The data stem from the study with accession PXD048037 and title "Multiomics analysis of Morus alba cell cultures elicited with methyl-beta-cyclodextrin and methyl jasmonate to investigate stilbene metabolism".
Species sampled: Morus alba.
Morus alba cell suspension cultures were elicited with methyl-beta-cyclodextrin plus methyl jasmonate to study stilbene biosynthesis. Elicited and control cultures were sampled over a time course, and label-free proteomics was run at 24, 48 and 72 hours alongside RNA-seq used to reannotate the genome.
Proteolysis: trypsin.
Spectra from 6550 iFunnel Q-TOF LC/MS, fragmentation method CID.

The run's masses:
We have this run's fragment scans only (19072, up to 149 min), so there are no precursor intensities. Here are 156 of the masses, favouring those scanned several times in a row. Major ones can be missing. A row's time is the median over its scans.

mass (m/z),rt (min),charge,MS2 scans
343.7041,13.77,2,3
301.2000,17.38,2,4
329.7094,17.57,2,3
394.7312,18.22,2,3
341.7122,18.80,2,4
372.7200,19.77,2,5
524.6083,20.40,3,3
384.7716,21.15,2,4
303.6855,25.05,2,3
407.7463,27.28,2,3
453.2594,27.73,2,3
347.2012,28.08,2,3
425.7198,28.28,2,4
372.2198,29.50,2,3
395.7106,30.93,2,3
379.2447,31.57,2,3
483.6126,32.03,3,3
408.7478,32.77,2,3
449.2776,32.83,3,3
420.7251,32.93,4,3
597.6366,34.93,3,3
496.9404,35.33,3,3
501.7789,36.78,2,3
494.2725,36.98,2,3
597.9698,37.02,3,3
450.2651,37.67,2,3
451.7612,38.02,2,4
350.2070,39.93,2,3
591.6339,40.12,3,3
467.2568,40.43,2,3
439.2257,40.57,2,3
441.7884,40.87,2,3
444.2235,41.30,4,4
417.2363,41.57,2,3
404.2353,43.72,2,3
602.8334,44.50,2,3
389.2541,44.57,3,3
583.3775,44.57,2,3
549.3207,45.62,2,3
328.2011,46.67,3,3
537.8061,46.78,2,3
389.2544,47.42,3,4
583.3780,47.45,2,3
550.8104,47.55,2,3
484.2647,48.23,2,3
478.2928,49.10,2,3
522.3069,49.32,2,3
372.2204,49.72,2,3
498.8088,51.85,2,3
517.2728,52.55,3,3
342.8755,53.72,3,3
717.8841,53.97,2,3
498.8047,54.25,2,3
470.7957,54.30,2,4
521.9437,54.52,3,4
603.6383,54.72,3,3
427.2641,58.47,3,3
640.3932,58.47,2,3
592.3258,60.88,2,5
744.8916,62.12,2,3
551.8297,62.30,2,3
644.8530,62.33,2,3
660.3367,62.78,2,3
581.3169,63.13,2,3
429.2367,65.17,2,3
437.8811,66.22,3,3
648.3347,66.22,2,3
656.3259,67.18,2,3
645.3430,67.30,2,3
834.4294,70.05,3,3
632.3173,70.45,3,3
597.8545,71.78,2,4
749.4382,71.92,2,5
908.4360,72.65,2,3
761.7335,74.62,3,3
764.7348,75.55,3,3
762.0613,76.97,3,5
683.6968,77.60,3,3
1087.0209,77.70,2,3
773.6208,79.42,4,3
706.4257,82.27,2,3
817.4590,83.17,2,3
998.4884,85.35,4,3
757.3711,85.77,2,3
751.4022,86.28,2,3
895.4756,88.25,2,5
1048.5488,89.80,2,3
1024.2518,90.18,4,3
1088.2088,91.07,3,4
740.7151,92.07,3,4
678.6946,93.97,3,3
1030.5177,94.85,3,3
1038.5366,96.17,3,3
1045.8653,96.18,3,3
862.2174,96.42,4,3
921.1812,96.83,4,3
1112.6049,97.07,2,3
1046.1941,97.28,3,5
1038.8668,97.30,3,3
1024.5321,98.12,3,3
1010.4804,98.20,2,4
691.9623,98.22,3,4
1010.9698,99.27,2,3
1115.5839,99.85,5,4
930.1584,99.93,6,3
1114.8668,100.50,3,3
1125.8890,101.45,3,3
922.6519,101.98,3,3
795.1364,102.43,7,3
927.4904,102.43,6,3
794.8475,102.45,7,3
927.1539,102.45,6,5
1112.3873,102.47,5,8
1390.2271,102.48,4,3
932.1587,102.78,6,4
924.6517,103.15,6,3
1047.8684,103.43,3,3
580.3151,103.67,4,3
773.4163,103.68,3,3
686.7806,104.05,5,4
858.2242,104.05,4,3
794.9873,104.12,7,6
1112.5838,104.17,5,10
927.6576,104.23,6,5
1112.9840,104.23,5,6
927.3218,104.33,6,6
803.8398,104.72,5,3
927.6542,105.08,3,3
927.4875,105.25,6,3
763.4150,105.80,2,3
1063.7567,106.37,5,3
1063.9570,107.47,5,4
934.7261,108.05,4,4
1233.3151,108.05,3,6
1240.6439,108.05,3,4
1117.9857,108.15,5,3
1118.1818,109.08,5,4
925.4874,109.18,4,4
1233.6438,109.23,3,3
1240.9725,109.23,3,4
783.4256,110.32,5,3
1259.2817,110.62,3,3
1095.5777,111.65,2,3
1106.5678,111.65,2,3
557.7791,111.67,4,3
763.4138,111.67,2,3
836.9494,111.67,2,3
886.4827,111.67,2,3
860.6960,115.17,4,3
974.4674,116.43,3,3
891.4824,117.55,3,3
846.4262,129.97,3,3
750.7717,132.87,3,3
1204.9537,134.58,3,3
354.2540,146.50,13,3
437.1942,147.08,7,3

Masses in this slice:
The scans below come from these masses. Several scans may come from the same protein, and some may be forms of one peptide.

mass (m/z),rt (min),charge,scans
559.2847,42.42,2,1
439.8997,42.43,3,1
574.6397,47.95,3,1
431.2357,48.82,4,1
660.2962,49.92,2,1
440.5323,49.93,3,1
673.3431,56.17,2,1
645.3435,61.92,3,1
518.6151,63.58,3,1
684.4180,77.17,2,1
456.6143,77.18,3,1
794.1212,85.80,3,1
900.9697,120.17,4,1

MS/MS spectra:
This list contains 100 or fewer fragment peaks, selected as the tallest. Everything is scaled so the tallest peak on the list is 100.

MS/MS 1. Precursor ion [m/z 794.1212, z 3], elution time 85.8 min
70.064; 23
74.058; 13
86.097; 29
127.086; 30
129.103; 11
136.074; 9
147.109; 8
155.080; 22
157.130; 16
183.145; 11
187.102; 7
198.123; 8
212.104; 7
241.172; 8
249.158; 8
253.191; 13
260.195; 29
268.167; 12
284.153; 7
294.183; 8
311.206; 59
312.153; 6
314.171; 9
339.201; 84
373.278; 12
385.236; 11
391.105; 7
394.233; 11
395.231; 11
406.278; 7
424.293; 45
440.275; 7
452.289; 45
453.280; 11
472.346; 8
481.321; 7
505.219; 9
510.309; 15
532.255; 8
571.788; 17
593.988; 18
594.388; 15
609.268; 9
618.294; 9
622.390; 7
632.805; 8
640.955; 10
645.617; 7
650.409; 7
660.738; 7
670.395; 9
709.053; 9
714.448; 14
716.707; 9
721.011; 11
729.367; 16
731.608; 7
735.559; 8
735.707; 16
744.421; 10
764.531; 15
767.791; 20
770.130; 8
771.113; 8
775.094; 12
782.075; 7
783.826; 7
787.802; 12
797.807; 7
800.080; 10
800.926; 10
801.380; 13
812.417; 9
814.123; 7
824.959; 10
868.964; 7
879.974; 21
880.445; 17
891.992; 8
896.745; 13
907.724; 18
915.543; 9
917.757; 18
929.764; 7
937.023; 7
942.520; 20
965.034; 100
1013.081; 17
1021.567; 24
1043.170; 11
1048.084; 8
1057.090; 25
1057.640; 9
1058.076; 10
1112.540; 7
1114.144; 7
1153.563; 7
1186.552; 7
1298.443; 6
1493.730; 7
Peptide call: GPLAIGITSGASTPDKVVEDVLIK (probable, 90%)
Protein: 4-hydroxy-3-methylbut-2-enyl diphosphate reductase (A0A0M4K5E2, Morus alba)
Peak identities: 965.034 (y19(2+)) | 339.201 (b4) | 311.206 (a4) | 452.289 (b5) | 424.293 (a5) | 127.086 (a2) | 86.097 (L/I immonium) | 260.195 (y2) | 1057.090 (y21(2+)) | 1021.567 (y20(2+)) | 70.064 (P immonium) | 155.080 (b2) | 879.974 (y17(2+)) | 74.058 (T immonium) | 373.278 (y3) | 268.167 (b3) | 129.103 (y1-18) | 472.346 (y4) | 1048.084 (y21-18(2+)) | 622.390 (b7)

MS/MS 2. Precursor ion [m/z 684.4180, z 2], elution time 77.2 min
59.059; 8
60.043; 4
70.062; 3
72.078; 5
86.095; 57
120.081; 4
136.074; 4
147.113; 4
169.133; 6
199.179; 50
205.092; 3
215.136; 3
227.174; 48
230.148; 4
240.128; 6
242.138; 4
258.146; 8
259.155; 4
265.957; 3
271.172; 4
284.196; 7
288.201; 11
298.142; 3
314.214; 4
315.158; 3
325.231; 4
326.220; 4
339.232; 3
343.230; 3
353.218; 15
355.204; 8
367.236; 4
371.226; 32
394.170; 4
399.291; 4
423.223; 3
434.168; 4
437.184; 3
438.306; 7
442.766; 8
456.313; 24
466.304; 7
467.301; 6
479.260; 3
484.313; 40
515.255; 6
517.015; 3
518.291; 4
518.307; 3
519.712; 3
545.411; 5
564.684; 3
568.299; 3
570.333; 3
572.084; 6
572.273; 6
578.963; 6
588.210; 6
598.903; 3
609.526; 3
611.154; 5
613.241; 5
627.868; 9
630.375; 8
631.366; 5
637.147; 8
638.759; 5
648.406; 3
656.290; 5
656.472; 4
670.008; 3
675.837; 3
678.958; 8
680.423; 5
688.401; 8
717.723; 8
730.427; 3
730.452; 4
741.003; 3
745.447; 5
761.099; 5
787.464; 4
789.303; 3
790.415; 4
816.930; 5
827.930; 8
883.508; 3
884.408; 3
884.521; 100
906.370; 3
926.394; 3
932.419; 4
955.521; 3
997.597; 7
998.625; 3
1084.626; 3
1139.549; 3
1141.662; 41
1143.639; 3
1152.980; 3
Peptide call: IIGSLPVGLTELR (secure, 99%)
Protein: Polygalacturonase inhibitor (L484_028061, W9SWB8, Morus notabilis)
Peak identities: 884.521 (y8) | 86.095 (L/I immonium) | 199.179 (a2) | 227.174 (b2) | 1141.662 (y11) | 484.313 (b5) | 371.226 (b4) | 456.313 (a5) | 353.218 (b4-18) | 288.201 (y2) | 627.868 (y12(2+)) | 688.401 (y6) | 442.766 (y8(2+)) | 466.304 (b5-18) | 997.597 (y9) | 284.196 (b3) | 72.078 (V immonium) | 631.366 (y5) | 680.423 (b7) | 518.291 (y4) | 60.043 (S immonium) | 787.464 (y7) | 271.172 (y2-17) | 70.062 (P immonium) | 343.230 (a4) | 215.136 (int(LT)) | 1084.626 (y10)

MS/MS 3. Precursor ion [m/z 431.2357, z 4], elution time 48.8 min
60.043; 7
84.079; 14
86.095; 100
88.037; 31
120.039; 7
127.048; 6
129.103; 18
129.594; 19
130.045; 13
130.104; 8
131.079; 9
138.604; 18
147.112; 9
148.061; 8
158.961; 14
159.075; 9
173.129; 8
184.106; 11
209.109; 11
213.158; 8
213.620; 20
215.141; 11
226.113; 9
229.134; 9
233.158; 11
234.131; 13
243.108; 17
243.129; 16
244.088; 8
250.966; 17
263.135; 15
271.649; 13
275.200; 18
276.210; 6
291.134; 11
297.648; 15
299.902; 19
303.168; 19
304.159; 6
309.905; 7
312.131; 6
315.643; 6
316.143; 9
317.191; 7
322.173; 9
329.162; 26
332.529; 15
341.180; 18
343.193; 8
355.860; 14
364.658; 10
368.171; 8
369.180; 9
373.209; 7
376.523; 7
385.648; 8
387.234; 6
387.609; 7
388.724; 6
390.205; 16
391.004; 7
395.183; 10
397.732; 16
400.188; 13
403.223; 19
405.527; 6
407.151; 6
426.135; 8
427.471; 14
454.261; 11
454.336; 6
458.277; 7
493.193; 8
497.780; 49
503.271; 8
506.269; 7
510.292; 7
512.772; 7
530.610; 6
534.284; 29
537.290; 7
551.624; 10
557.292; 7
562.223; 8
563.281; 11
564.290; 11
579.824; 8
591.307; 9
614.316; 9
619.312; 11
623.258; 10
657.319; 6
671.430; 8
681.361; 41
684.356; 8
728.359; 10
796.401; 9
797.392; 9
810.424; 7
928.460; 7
Peptide call: NKLEGDASLLFGSDKK (probable, 90%)
Protein: Polygalacturonase inhibitor (L484_028061, W9SWB8, Morus notabilis)
Peak identities: 86.095 (L/I immonium) | 497.780 (y9(2+)) | 681.361 (y6) | 534.284 (y5) | 329.162 (b6(2+)) | 129.594 (y2-17(2+)) | 129.103 (y1-18) | 341.180 (y6(2+)) | 263.135 (b5-17(2+)) | 84.079 (K-17 immonium) | 271.649 (b5(2+)) | 234.131 (b4-18(2+)) | 619.312 (y12(2+)) | 454.261 (y8(2+)) | 728.359 (b7) | 147.112 (y1) | 614.316 (b12-18(2+)) | 373.209 (y3-17) | 60.043 (S immonium) | 928.460 (b9) | 512.772 (b10-17(2+)) | 657.319 (b6) | 407.151 (int(FGSD))

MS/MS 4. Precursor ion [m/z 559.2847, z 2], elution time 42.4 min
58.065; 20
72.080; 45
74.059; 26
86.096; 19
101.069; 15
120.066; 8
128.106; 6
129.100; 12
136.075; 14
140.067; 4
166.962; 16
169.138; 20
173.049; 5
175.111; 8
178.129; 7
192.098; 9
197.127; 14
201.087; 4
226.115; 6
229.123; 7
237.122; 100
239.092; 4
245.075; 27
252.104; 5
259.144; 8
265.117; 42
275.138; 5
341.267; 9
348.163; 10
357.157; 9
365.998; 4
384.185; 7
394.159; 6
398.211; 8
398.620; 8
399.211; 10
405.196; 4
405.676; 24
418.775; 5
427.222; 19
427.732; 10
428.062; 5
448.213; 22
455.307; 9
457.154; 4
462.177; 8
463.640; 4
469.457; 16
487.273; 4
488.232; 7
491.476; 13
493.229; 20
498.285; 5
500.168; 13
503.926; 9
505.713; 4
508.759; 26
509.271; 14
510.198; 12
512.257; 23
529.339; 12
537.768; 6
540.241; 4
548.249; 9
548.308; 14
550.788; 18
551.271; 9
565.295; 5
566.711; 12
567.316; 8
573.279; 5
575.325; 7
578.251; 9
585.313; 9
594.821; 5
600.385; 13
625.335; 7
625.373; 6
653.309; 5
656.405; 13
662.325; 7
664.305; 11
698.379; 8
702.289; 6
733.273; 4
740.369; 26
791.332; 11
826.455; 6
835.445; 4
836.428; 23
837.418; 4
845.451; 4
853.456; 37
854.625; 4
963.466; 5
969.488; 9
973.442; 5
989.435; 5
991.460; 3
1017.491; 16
Peptide call: TYLDLNHNK (secure, 99%)
Protein: Polygalacturonase inhibitor (L484_028061, W9SWB8, Morus notabilis)
Peak identities: 237.122 (a2) | 265.117 (b2) | 853.456 (y7) | 508.759 (y8(2+)) | 74.059 (a1) | 740.369 (y6) | 836.428 (y7-17) | 512.257 (y4) | 493.229 (b4) | 86.096 (L/I immonium) | 427.222 (y7(2+)) | 136.075 (Y immonium) | 129.100 (y1-18) | 398.211 (y3) | 625.335 (y5) | 835.445 (y7-18)

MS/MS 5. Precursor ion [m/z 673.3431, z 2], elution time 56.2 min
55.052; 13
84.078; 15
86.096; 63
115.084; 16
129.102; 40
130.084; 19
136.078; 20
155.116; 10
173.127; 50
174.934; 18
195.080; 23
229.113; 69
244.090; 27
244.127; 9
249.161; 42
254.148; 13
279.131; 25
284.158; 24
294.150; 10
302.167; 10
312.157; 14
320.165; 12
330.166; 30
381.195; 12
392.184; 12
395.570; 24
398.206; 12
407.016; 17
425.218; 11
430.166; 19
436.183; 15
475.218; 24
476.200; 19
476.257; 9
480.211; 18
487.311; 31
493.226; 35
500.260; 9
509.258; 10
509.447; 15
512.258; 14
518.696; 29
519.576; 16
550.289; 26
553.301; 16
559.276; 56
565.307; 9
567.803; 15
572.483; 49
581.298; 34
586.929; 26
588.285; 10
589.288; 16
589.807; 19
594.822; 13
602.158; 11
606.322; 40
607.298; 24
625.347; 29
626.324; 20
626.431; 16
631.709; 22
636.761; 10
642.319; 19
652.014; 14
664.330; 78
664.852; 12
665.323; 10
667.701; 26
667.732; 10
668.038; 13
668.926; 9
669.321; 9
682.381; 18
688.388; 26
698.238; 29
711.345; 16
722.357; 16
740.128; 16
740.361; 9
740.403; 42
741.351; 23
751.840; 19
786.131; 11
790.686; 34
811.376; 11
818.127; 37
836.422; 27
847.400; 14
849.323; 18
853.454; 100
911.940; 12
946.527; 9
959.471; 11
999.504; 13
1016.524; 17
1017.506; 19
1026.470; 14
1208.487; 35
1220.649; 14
Against scan 4, this peptide measures about 228.12 Da heavier. The peaks in common include scan 4's y4, y5, y6 and y7. Shifted by that mass: scan 4's b2 to 493.226 (b4 here).
Peptide call: [Formyl]-SLTYLDLNHNK (uncertain, 55%); S[Formyl]LTYLDLNHNK (outside chance, 30%)
Protein: Polygalacturonase inhibitor (L484_028061, W9SWB8, Morus notabilis)
Peak identities, taking the likeliest candidate: 853.454 (y7) | 664.330 (precursor-18(2+)) | 86.096 (L/I immonium) | 559.276 (y9(2+)) | 606.322 (b5) | 129.102 (y1-18) | 493.226 (b4) | 330.166 (b3) | 625.347 (y5) | 836.422 (y7-17) | 550.289 (y9-18(2+)) | 475.218 (b4-18) | 136.078 (Y immonium) | 130.084 (y1-17) | 1016.524 (y8) | 722.357 (y6-18) | 512.258 (y4) | 312.157 (b3-18) | 999.504 (y8-17) | 381.195 (y3-17) | 392.184 (int(YLD)) | 302.167 (a3) | 244.127 (y2-17) | 740.361 (y6)

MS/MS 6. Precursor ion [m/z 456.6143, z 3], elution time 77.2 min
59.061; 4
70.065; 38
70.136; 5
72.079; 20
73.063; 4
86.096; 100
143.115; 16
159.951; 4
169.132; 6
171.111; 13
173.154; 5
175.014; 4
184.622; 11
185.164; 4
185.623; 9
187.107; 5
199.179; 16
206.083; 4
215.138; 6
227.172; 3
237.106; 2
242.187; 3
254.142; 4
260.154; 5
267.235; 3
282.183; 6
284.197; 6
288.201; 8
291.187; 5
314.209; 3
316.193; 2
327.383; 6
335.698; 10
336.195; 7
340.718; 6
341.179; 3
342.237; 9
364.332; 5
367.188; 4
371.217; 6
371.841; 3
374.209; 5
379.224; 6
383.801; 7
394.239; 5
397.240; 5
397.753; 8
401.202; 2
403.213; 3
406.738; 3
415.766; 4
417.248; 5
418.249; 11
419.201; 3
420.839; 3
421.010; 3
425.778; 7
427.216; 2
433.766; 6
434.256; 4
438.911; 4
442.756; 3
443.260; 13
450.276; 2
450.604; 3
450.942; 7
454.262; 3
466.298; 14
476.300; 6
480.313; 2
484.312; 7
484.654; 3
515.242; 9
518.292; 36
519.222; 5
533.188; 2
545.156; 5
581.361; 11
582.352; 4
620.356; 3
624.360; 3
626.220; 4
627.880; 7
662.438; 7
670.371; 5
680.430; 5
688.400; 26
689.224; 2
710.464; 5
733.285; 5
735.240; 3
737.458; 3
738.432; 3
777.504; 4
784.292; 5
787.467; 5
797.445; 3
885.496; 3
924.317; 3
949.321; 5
The same neutral mass as scan 2, at another charge and at about the same time. Shared peaks include scan 2's b5, b7, y2, y4, y6, y7, y8(2+) and y12(2+).
Peptide call: IIGSLPVGLTELR (secure, 99%)
Protein: Polygalacturonase inhibitor (L484_028061, W9SWB8, Morus notabilis)
Peak identities: 86.096 (L/I immonium) | 70.065 (P immonium) | 518.292 (y4) | 688.400 (y6) | 72.079 (V immonium) | 199.179 (a2) | 466.298 (b5-18) | 581.361 (b6) | 335.698 (y6-18(2+)) | 288.201 (y2) | 484.312 (b5) | 450.942 (precursor-17(3+)) | 336.195 (y6-17(2+)) | 627.880 (y12(2+)) | 433.766 (y8-18(2+)) | 284.197 (b3) | 215.138 (int(LT)) | 787.467 (y7) | 417.248 (y3) | 394.239 (y7(2+)) | 680.430 (b7) | 434.256 (y8-17(2+)) | 737.458 (b8) | 227.172 (b2) | 442.756 (y8(2+)) | 450.604 (precursor-18(3+)) | 316.193 (y5(2+)) | 401.202 (int(GLTE))

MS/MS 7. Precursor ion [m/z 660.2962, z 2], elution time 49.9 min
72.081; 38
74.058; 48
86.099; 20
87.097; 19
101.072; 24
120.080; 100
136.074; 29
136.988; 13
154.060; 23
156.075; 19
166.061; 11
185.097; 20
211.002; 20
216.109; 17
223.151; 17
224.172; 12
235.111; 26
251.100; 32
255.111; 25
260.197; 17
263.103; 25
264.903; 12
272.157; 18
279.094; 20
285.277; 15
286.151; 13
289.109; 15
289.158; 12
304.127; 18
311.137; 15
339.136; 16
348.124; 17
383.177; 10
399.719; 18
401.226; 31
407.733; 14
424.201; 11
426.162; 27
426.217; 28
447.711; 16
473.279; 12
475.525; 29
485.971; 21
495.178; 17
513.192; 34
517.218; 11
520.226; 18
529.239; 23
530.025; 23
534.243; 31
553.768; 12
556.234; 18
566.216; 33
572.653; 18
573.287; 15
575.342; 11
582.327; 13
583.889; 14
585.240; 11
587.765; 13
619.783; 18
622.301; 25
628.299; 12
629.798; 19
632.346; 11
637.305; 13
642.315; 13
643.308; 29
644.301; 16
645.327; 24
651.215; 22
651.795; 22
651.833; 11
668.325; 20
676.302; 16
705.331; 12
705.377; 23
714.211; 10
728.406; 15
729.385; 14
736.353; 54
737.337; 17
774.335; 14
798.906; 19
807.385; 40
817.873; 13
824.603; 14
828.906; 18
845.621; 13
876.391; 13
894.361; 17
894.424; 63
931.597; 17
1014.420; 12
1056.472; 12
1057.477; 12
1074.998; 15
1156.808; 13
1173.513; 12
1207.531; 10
Peptide call: FDYSAYFHNR (secure, 99%)
Protein: Polygalacturonase inhibitor (L484_028061, W9SWB8, Morus notabilis)
Peak identities: 120.080 (F immonium) | 894.424 (y7) | 736.353 (y5) | 807.385 (y6) | 513.192 (b4) | 566.216 (b5-18) | 136.074 (Y immonium) | 426.217 (y3) | 426.162 (b3) | 235.111 (a2) | 263.103 (b2) | 529.239 (y8(2+)) | 495.178 (b4-18) | 894.361 (b7) | 447.711 (y7(2+)) | 573.287 (y4) | 876.391 (y7-18) | 1057.477 (y8) | 289.158 (y2)

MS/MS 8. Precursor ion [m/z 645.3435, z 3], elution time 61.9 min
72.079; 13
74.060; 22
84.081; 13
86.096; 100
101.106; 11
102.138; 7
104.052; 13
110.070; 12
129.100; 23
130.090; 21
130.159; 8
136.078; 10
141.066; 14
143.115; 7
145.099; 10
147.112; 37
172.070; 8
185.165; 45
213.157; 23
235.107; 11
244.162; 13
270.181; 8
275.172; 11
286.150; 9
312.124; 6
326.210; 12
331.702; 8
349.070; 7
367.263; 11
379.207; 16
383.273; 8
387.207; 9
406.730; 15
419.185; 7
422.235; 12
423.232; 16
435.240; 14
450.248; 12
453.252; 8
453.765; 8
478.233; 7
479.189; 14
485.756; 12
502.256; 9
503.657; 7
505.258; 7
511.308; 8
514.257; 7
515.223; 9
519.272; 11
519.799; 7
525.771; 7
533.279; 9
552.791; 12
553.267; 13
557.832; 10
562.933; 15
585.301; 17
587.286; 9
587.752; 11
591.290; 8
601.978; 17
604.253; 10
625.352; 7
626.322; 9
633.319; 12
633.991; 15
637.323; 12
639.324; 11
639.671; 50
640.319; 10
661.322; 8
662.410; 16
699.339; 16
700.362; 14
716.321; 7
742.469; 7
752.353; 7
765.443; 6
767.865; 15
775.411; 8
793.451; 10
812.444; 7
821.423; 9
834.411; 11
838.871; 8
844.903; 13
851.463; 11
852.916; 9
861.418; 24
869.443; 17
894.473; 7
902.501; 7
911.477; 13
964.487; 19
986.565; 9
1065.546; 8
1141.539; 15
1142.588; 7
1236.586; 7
Peptide call: IVGIHAAMGGGTGLNYFQK (probable, 90%)
Protein: 1-deoxy-D-xylulose-5-phosphate synthase (DXS, A0A1D8KVV2, Morus alba)
Peak identities: 86.096 (L/I immonium) | 639.671 (precursor-17(3+)) | 185.165 (a2) | 147.112 (y1) | 861.418 (y17(2+)) | 129.100 (y1-18) | 213.157 (b2) | 74.060 (y1(2+)) | 964.487 (b11) | 585.301 (y4) | 869.443 (y7) | 699.339 (y5) | 662.410 (b7) | 379.207 (int(GIHA)) | 767.865 (y15-17(2+)) | 104.052 (M immonium) | 72.079 (V immonium) | 84.081 (K-17 immonium) | 485.756 (y8(2+)) | 110.070 (H immonium) | 422.235 (y3) | 552.791 (b13-18(2+)) | 101.106 (K immonium) | 639.324 (precursor-18(3+)) | 275.172 (y2) | 793.451 (b8) | 136.078 (Y immonium) | 533.279 (b12(2+)) | 821.423 (b17-18(2+)) | 852.916 (y17-17(2+)) | 172.070 (int(GGG)) | 331.702 (b7(2+)) | 270.181 (b3) | 1065.546 (b12) | 505.258 (y9-18(2+)) | 812.444 (y6) | 514.257 (y9(2+)) | 765.443 (a8)

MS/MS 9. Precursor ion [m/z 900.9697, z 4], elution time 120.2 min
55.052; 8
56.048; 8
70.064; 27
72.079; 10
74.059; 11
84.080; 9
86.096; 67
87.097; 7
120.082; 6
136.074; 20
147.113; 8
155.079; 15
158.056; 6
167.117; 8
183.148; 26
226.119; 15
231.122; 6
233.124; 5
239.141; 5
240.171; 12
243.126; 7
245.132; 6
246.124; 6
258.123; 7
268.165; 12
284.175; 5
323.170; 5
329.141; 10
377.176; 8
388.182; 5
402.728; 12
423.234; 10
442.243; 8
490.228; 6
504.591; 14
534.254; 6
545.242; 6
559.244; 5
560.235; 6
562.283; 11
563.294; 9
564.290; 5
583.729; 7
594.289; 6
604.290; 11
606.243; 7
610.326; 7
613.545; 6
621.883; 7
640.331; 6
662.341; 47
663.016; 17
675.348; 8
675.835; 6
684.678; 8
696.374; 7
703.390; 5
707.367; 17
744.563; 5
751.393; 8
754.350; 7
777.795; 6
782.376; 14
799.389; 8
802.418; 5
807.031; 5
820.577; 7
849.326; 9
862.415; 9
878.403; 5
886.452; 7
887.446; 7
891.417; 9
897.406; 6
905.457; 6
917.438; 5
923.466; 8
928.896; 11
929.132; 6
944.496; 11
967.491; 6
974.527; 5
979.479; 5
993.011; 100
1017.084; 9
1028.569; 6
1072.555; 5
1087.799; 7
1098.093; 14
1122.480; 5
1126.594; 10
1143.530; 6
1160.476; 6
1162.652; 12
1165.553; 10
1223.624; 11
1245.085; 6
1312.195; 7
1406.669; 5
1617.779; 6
Peptide call: VNDLFLNYADLAGPIPPQVGDLPYLETLMFHK (probable, 90%)
Protein: Polygalacturonase inhibitor (L484_028061, W9SWB8, Morus notabilis)
Peak identities: 993.011 (y17(2+)) | 86.096 (L/I immonium) | 662.341 (y17(3+)) | 70.064 (P immonium) | 136.074 (Y immonium) | 226.119 (int(PQ)) | 1098.093 (y19(2+)) | 268.165 (int(GPI)) | 944.496 (y16(2+)) | 74.059 (y1(2+)) | 562.283 (y4) | 72.079 (V immonium) | 1126.594 (y20(2+)) | 329.141 (b3) | 1165.553 (b10) | 84.080 (K-17 immonium) | 751.393 (y20(3+)) | 799.389 (b7-17) | 147.113 (y1) | 887.446 (y7-18) | 696.374 (y11(2+)) | 245.132 (int(LM)) | 594.289 (int(PPQVGD)) | 120.082 (F immonium) | 929.132 (y25(3+)) | 905.457 (y7) | 490.228 (int(NDLF)) | 323.170 (int(PPQ)) | 1406.669 (b13) | 284.175 (y2) | 979.479 (b8)

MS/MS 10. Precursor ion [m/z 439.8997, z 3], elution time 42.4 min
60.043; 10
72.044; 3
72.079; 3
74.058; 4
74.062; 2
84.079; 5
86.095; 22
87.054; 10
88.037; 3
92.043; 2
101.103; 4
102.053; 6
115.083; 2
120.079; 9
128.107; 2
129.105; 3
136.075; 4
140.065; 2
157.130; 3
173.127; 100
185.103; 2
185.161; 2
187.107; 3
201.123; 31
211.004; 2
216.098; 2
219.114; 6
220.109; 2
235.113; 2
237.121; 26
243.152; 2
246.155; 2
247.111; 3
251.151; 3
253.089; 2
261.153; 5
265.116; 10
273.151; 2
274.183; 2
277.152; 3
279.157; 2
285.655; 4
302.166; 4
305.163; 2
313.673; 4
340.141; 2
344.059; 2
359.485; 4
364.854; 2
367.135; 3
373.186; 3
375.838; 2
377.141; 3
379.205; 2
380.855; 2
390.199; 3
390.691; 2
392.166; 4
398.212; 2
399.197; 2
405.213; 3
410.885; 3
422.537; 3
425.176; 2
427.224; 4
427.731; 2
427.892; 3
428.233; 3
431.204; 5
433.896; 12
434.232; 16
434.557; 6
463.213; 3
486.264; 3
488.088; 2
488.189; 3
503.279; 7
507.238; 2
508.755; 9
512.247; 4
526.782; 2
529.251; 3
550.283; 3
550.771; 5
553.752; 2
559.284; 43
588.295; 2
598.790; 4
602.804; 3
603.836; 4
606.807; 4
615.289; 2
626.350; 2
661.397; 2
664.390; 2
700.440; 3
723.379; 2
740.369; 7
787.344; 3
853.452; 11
Against scan 4, this peptide measures about 200.12 Da heavier. Recurring here: that scan's y3, y4, y6, y7, y7(2+) and y8(2+).
Peptide call: SLTYLDLNHNK (secure, 99%)
Protein: Polygalacturonase inhibitor (L484_028061, W9SWB8, Morus notabilis)
Peak identities: 173.127 (a2) | 559.284 (y9(2+)) | 201.123 (b2) | 237.121 (int(TY-28)) | 86.095 (L/I immonium) | 434.232 (precursor-18(3+)+i) | 433.896 (precursor-18(3+)) | 853.452 (y7) | 60.043 (a1) | 87.054 (N immonium) | 265.116 (int(TY)) | 508.755 (y8(2+)) | 740.369 (y6) | 261.153 (y2) | 550.771 (y9-17(2+)) | 84.079 (K-17 immonium) | 136.075 (Y immonium) | 427.224 (y7(2+)) | 512.247 (y4) | 302.166 (b3) | 606.807 (y10-18(2+)) | 410.885 (y10(3+)) | 550.283 (y9-18(2+)) | 277.152 (int(YL)) | 398.212 (y3)

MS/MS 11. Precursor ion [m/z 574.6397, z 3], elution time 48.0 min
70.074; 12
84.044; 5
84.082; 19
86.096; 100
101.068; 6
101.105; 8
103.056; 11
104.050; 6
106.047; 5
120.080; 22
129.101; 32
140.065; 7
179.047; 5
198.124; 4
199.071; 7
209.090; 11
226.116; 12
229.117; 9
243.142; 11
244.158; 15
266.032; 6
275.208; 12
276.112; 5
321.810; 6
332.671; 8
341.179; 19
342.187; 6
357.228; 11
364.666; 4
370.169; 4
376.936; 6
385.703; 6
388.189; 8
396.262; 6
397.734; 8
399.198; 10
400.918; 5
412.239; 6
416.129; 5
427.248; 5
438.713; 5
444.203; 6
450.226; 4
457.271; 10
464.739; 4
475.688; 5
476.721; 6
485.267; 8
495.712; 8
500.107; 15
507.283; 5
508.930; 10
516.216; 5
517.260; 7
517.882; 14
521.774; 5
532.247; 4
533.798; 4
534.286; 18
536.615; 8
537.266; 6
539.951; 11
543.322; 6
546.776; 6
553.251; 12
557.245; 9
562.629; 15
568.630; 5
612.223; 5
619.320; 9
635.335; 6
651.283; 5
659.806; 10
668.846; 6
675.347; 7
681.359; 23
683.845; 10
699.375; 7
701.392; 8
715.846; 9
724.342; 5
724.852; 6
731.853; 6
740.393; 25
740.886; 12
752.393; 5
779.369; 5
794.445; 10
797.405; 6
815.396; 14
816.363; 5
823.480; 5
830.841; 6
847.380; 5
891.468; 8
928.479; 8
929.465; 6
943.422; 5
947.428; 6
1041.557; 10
The same neutral mass as scan 3, in a different charge state. Recurring here: that scan's b9, y5, y6, y6(2+) and y12(2+).
Peptide call: NKLEGDASLLFGSDKK (secure, 99%)
Protein: Polygalacturonase inhibitor (L484_028061, W9SWB8, Morus notabilis)
Peak identities: 86.096 (L/I immonium) | 129.101 (y1-18) | 740.393 (y14(2+)) | 681.359 (y6) | 120.080 (F immonium) | 341.179 (y6(2+)) | 534.286 (y5) | 815.396 (b8) | 226.116 (b2-17) | 275.208 (y2) | 243.142 (b2) | 1041.557 (b10) | 399.198 (b8-18(2+)) | 794.445 (y7) | 683.845 (y13(2+)) | 619.320 (y12(2+)) | 715.846 (b14-17(2+)) | 928.479 (b9) | 332.671 (y6-17(2+)) | 485.267 (b4) | 517.260 (y5-17) | 84.044 (E-18 immonium) | 568.630 (precursor-18(3+)) | 464.739 (b9(2+))

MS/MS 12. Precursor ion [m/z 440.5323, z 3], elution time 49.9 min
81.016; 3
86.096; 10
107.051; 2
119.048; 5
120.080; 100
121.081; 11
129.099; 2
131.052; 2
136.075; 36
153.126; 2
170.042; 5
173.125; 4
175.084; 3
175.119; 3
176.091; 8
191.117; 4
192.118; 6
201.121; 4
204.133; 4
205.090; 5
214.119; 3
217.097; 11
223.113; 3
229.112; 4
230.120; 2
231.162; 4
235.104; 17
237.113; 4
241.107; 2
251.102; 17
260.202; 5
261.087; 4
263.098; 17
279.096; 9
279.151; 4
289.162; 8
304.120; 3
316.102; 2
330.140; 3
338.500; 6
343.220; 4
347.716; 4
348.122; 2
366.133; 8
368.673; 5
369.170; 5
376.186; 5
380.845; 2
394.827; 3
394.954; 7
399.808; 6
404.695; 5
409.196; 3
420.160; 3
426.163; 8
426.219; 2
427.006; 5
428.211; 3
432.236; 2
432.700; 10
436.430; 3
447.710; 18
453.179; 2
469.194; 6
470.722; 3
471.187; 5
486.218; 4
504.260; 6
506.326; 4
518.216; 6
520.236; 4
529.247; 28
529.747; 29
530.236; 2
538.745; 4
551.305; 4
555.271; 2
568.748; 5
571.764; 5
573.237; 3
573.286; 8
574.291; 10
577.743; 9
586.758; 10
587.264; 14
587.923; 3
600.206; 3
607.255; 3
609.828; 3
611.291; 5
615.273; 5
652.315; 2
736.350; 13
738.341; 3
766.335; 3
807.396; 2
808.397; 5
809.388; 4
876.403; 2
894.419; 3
Same neutral mass as scan 7, at another charge and at about the same time. Recurring here: scan 7's y2, y3, y4, y5, y6, y7, y7(2+) and y8(2+).
Peptide call: FDYSAYFHNR (secure, 99%)
Protein: Polygalacturonase inhibitor (L484_028061, W9SWB8, Morus notabilis)
Peak identities: 120.080 (F immonium) | 136.075 (Y immonium) | 529.747 (y8(2+)+i) | 529.247 (y8(2+)) | 447.710 (y7(2+)) | 263.098 (b2) | 235.104 (a2) | 251.102 (int(YS)) | 587.264 (y9(2+)+i) | 736.350 (y5) | 586.758 (y9(2+)) | 279.096 (int(DY)) | 426.163 (b3) | 289.162 (y2) | 573.286 (y4) | 368.673 (y5(2+)) | 520.236 (y8-18(2+)) | 409.196 (y3-17) | 175.119 (y1) | 573.237 (b9(2+)) | 894.419 (y7) | 426.219 (y3) | 876.403 (y7-18) | 807.396 (y6)

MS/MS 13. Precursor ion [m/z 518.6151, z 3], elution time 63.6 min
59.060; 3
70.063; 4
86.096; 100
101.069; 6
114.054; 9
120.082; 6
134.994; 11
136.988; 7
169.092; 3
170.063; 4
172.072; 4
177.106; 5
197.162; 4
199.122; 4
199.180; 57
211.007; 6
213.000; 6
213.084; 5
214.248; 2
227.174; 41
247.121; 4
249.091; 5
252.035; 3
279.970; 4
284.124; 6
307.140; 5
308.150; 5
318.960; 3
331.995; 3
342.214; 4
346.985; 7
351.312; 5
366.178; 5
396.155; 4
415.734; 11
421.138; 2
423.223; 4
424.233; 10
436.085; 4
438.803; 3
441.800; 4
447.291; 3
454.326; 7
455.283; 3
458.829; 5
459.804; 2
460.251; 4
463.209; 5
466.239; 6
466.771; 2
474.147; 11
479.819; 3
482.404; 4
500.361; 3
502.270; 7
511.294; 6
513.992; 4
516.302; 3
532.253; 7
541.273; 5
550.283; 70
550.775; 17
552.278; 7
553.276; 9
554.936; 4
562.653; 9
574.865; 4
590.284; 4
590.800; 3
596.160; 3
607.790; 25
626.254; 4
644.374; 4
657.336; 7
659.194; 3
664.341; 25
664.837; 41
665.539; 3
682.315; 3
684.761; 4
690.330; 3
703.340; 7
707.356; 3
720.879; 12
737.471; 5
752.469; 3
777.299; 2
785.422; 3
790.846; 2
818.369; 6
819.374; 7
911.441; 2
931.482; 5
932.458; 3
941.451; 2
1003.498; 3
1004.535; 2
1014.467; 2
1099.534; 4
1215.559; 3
Peptide call: LLLDPAIHEEFTR (secure, 99%)
Protein: FKBP12-interacting protein of 37 kDa (L484_014565, W9RIB6, Morus notabilis)
Peak identities: 86.096 (L/I immonium) | 550.283 (y9(2+)) | 199.180 (a2) | 227.174 (b2) | 607.790 (y10(2+)) | 664.341 (y11(2+)) | 720.879 (y12(2+)) | 552.278 (y4) | 818.369 (y6) | 284.124 (int(DPA)) | 466.239 (y7(2+)) | 120.082 (F immonium) | 541.273 (y9-18(2+)) | 1099.534 (y9) | 70.063 (P immonium) | 455.283 (b4)

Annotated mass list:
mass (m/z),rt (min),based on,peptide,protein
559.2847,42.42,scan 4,TYLDLNHNK,Polygalacturonase inhibitor (W9SWB8)
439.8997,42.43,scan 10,SLTYLDLNHNK,Polygalacturonase inhibitor (W9SWB8)
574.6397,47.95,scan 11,NKLEGDASLLFGSDKK,Polygalacturonase inhibitor (W9SWB8)
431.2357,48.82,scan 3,NKLEGDASLLFGSDKK,Polygalacturonase inhibitor (W9SWB8)
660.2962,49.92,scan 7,FDYSAYFHNR,Polygalacturonase inhibitor (W9SWB8)
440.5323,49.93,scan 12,FDYSAYFHNR,Polygalacturonase inhibitor (W9SWB8)
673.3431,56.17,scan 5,[Formyl]-SLTYLDLNHNK (site uncertain),Polygalacturonase inhibitor (W9SWB8)
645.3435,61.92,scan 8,IVGIHAAMGGGTGLNYFQK,DXS
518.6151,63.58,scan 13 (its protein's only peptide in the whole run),LLLDPAIHEEFTR,FKBP12-interacting protein of 37 kDa (W9RIB6) (rests on one peptide)
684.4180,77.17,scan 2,IIGSLPVGLTELR,Polygalacturonase inhibitor (W9SWB8)
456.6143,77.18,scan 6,IIGSLPVGLTELR,Polygalacturonase inhibitor (W9SWB8)
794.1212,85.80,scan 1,GPLAIGITSGASTPDKVVEDVLIK,4-hydroxy-3-methylbut-2-enyl diphosphate reductase (A0A0M4K5E2)
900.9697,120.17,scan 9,VNDLFLNYADLAGPIPPQVGDLPYLETLMFHK,Polygalacturonase inhibitor (W9SWB8)

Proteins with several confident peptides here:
- Scans 2, 3, 4, 5, 6, 7, 9, 10, 11 and 12: 6 peptides of Polygalacturonase inhibitor (L484_028061, W9SWB8, Morus notabilis). These scans cover residues 72-103, 225-240, 264-287 and 312-321 of its 332 residues.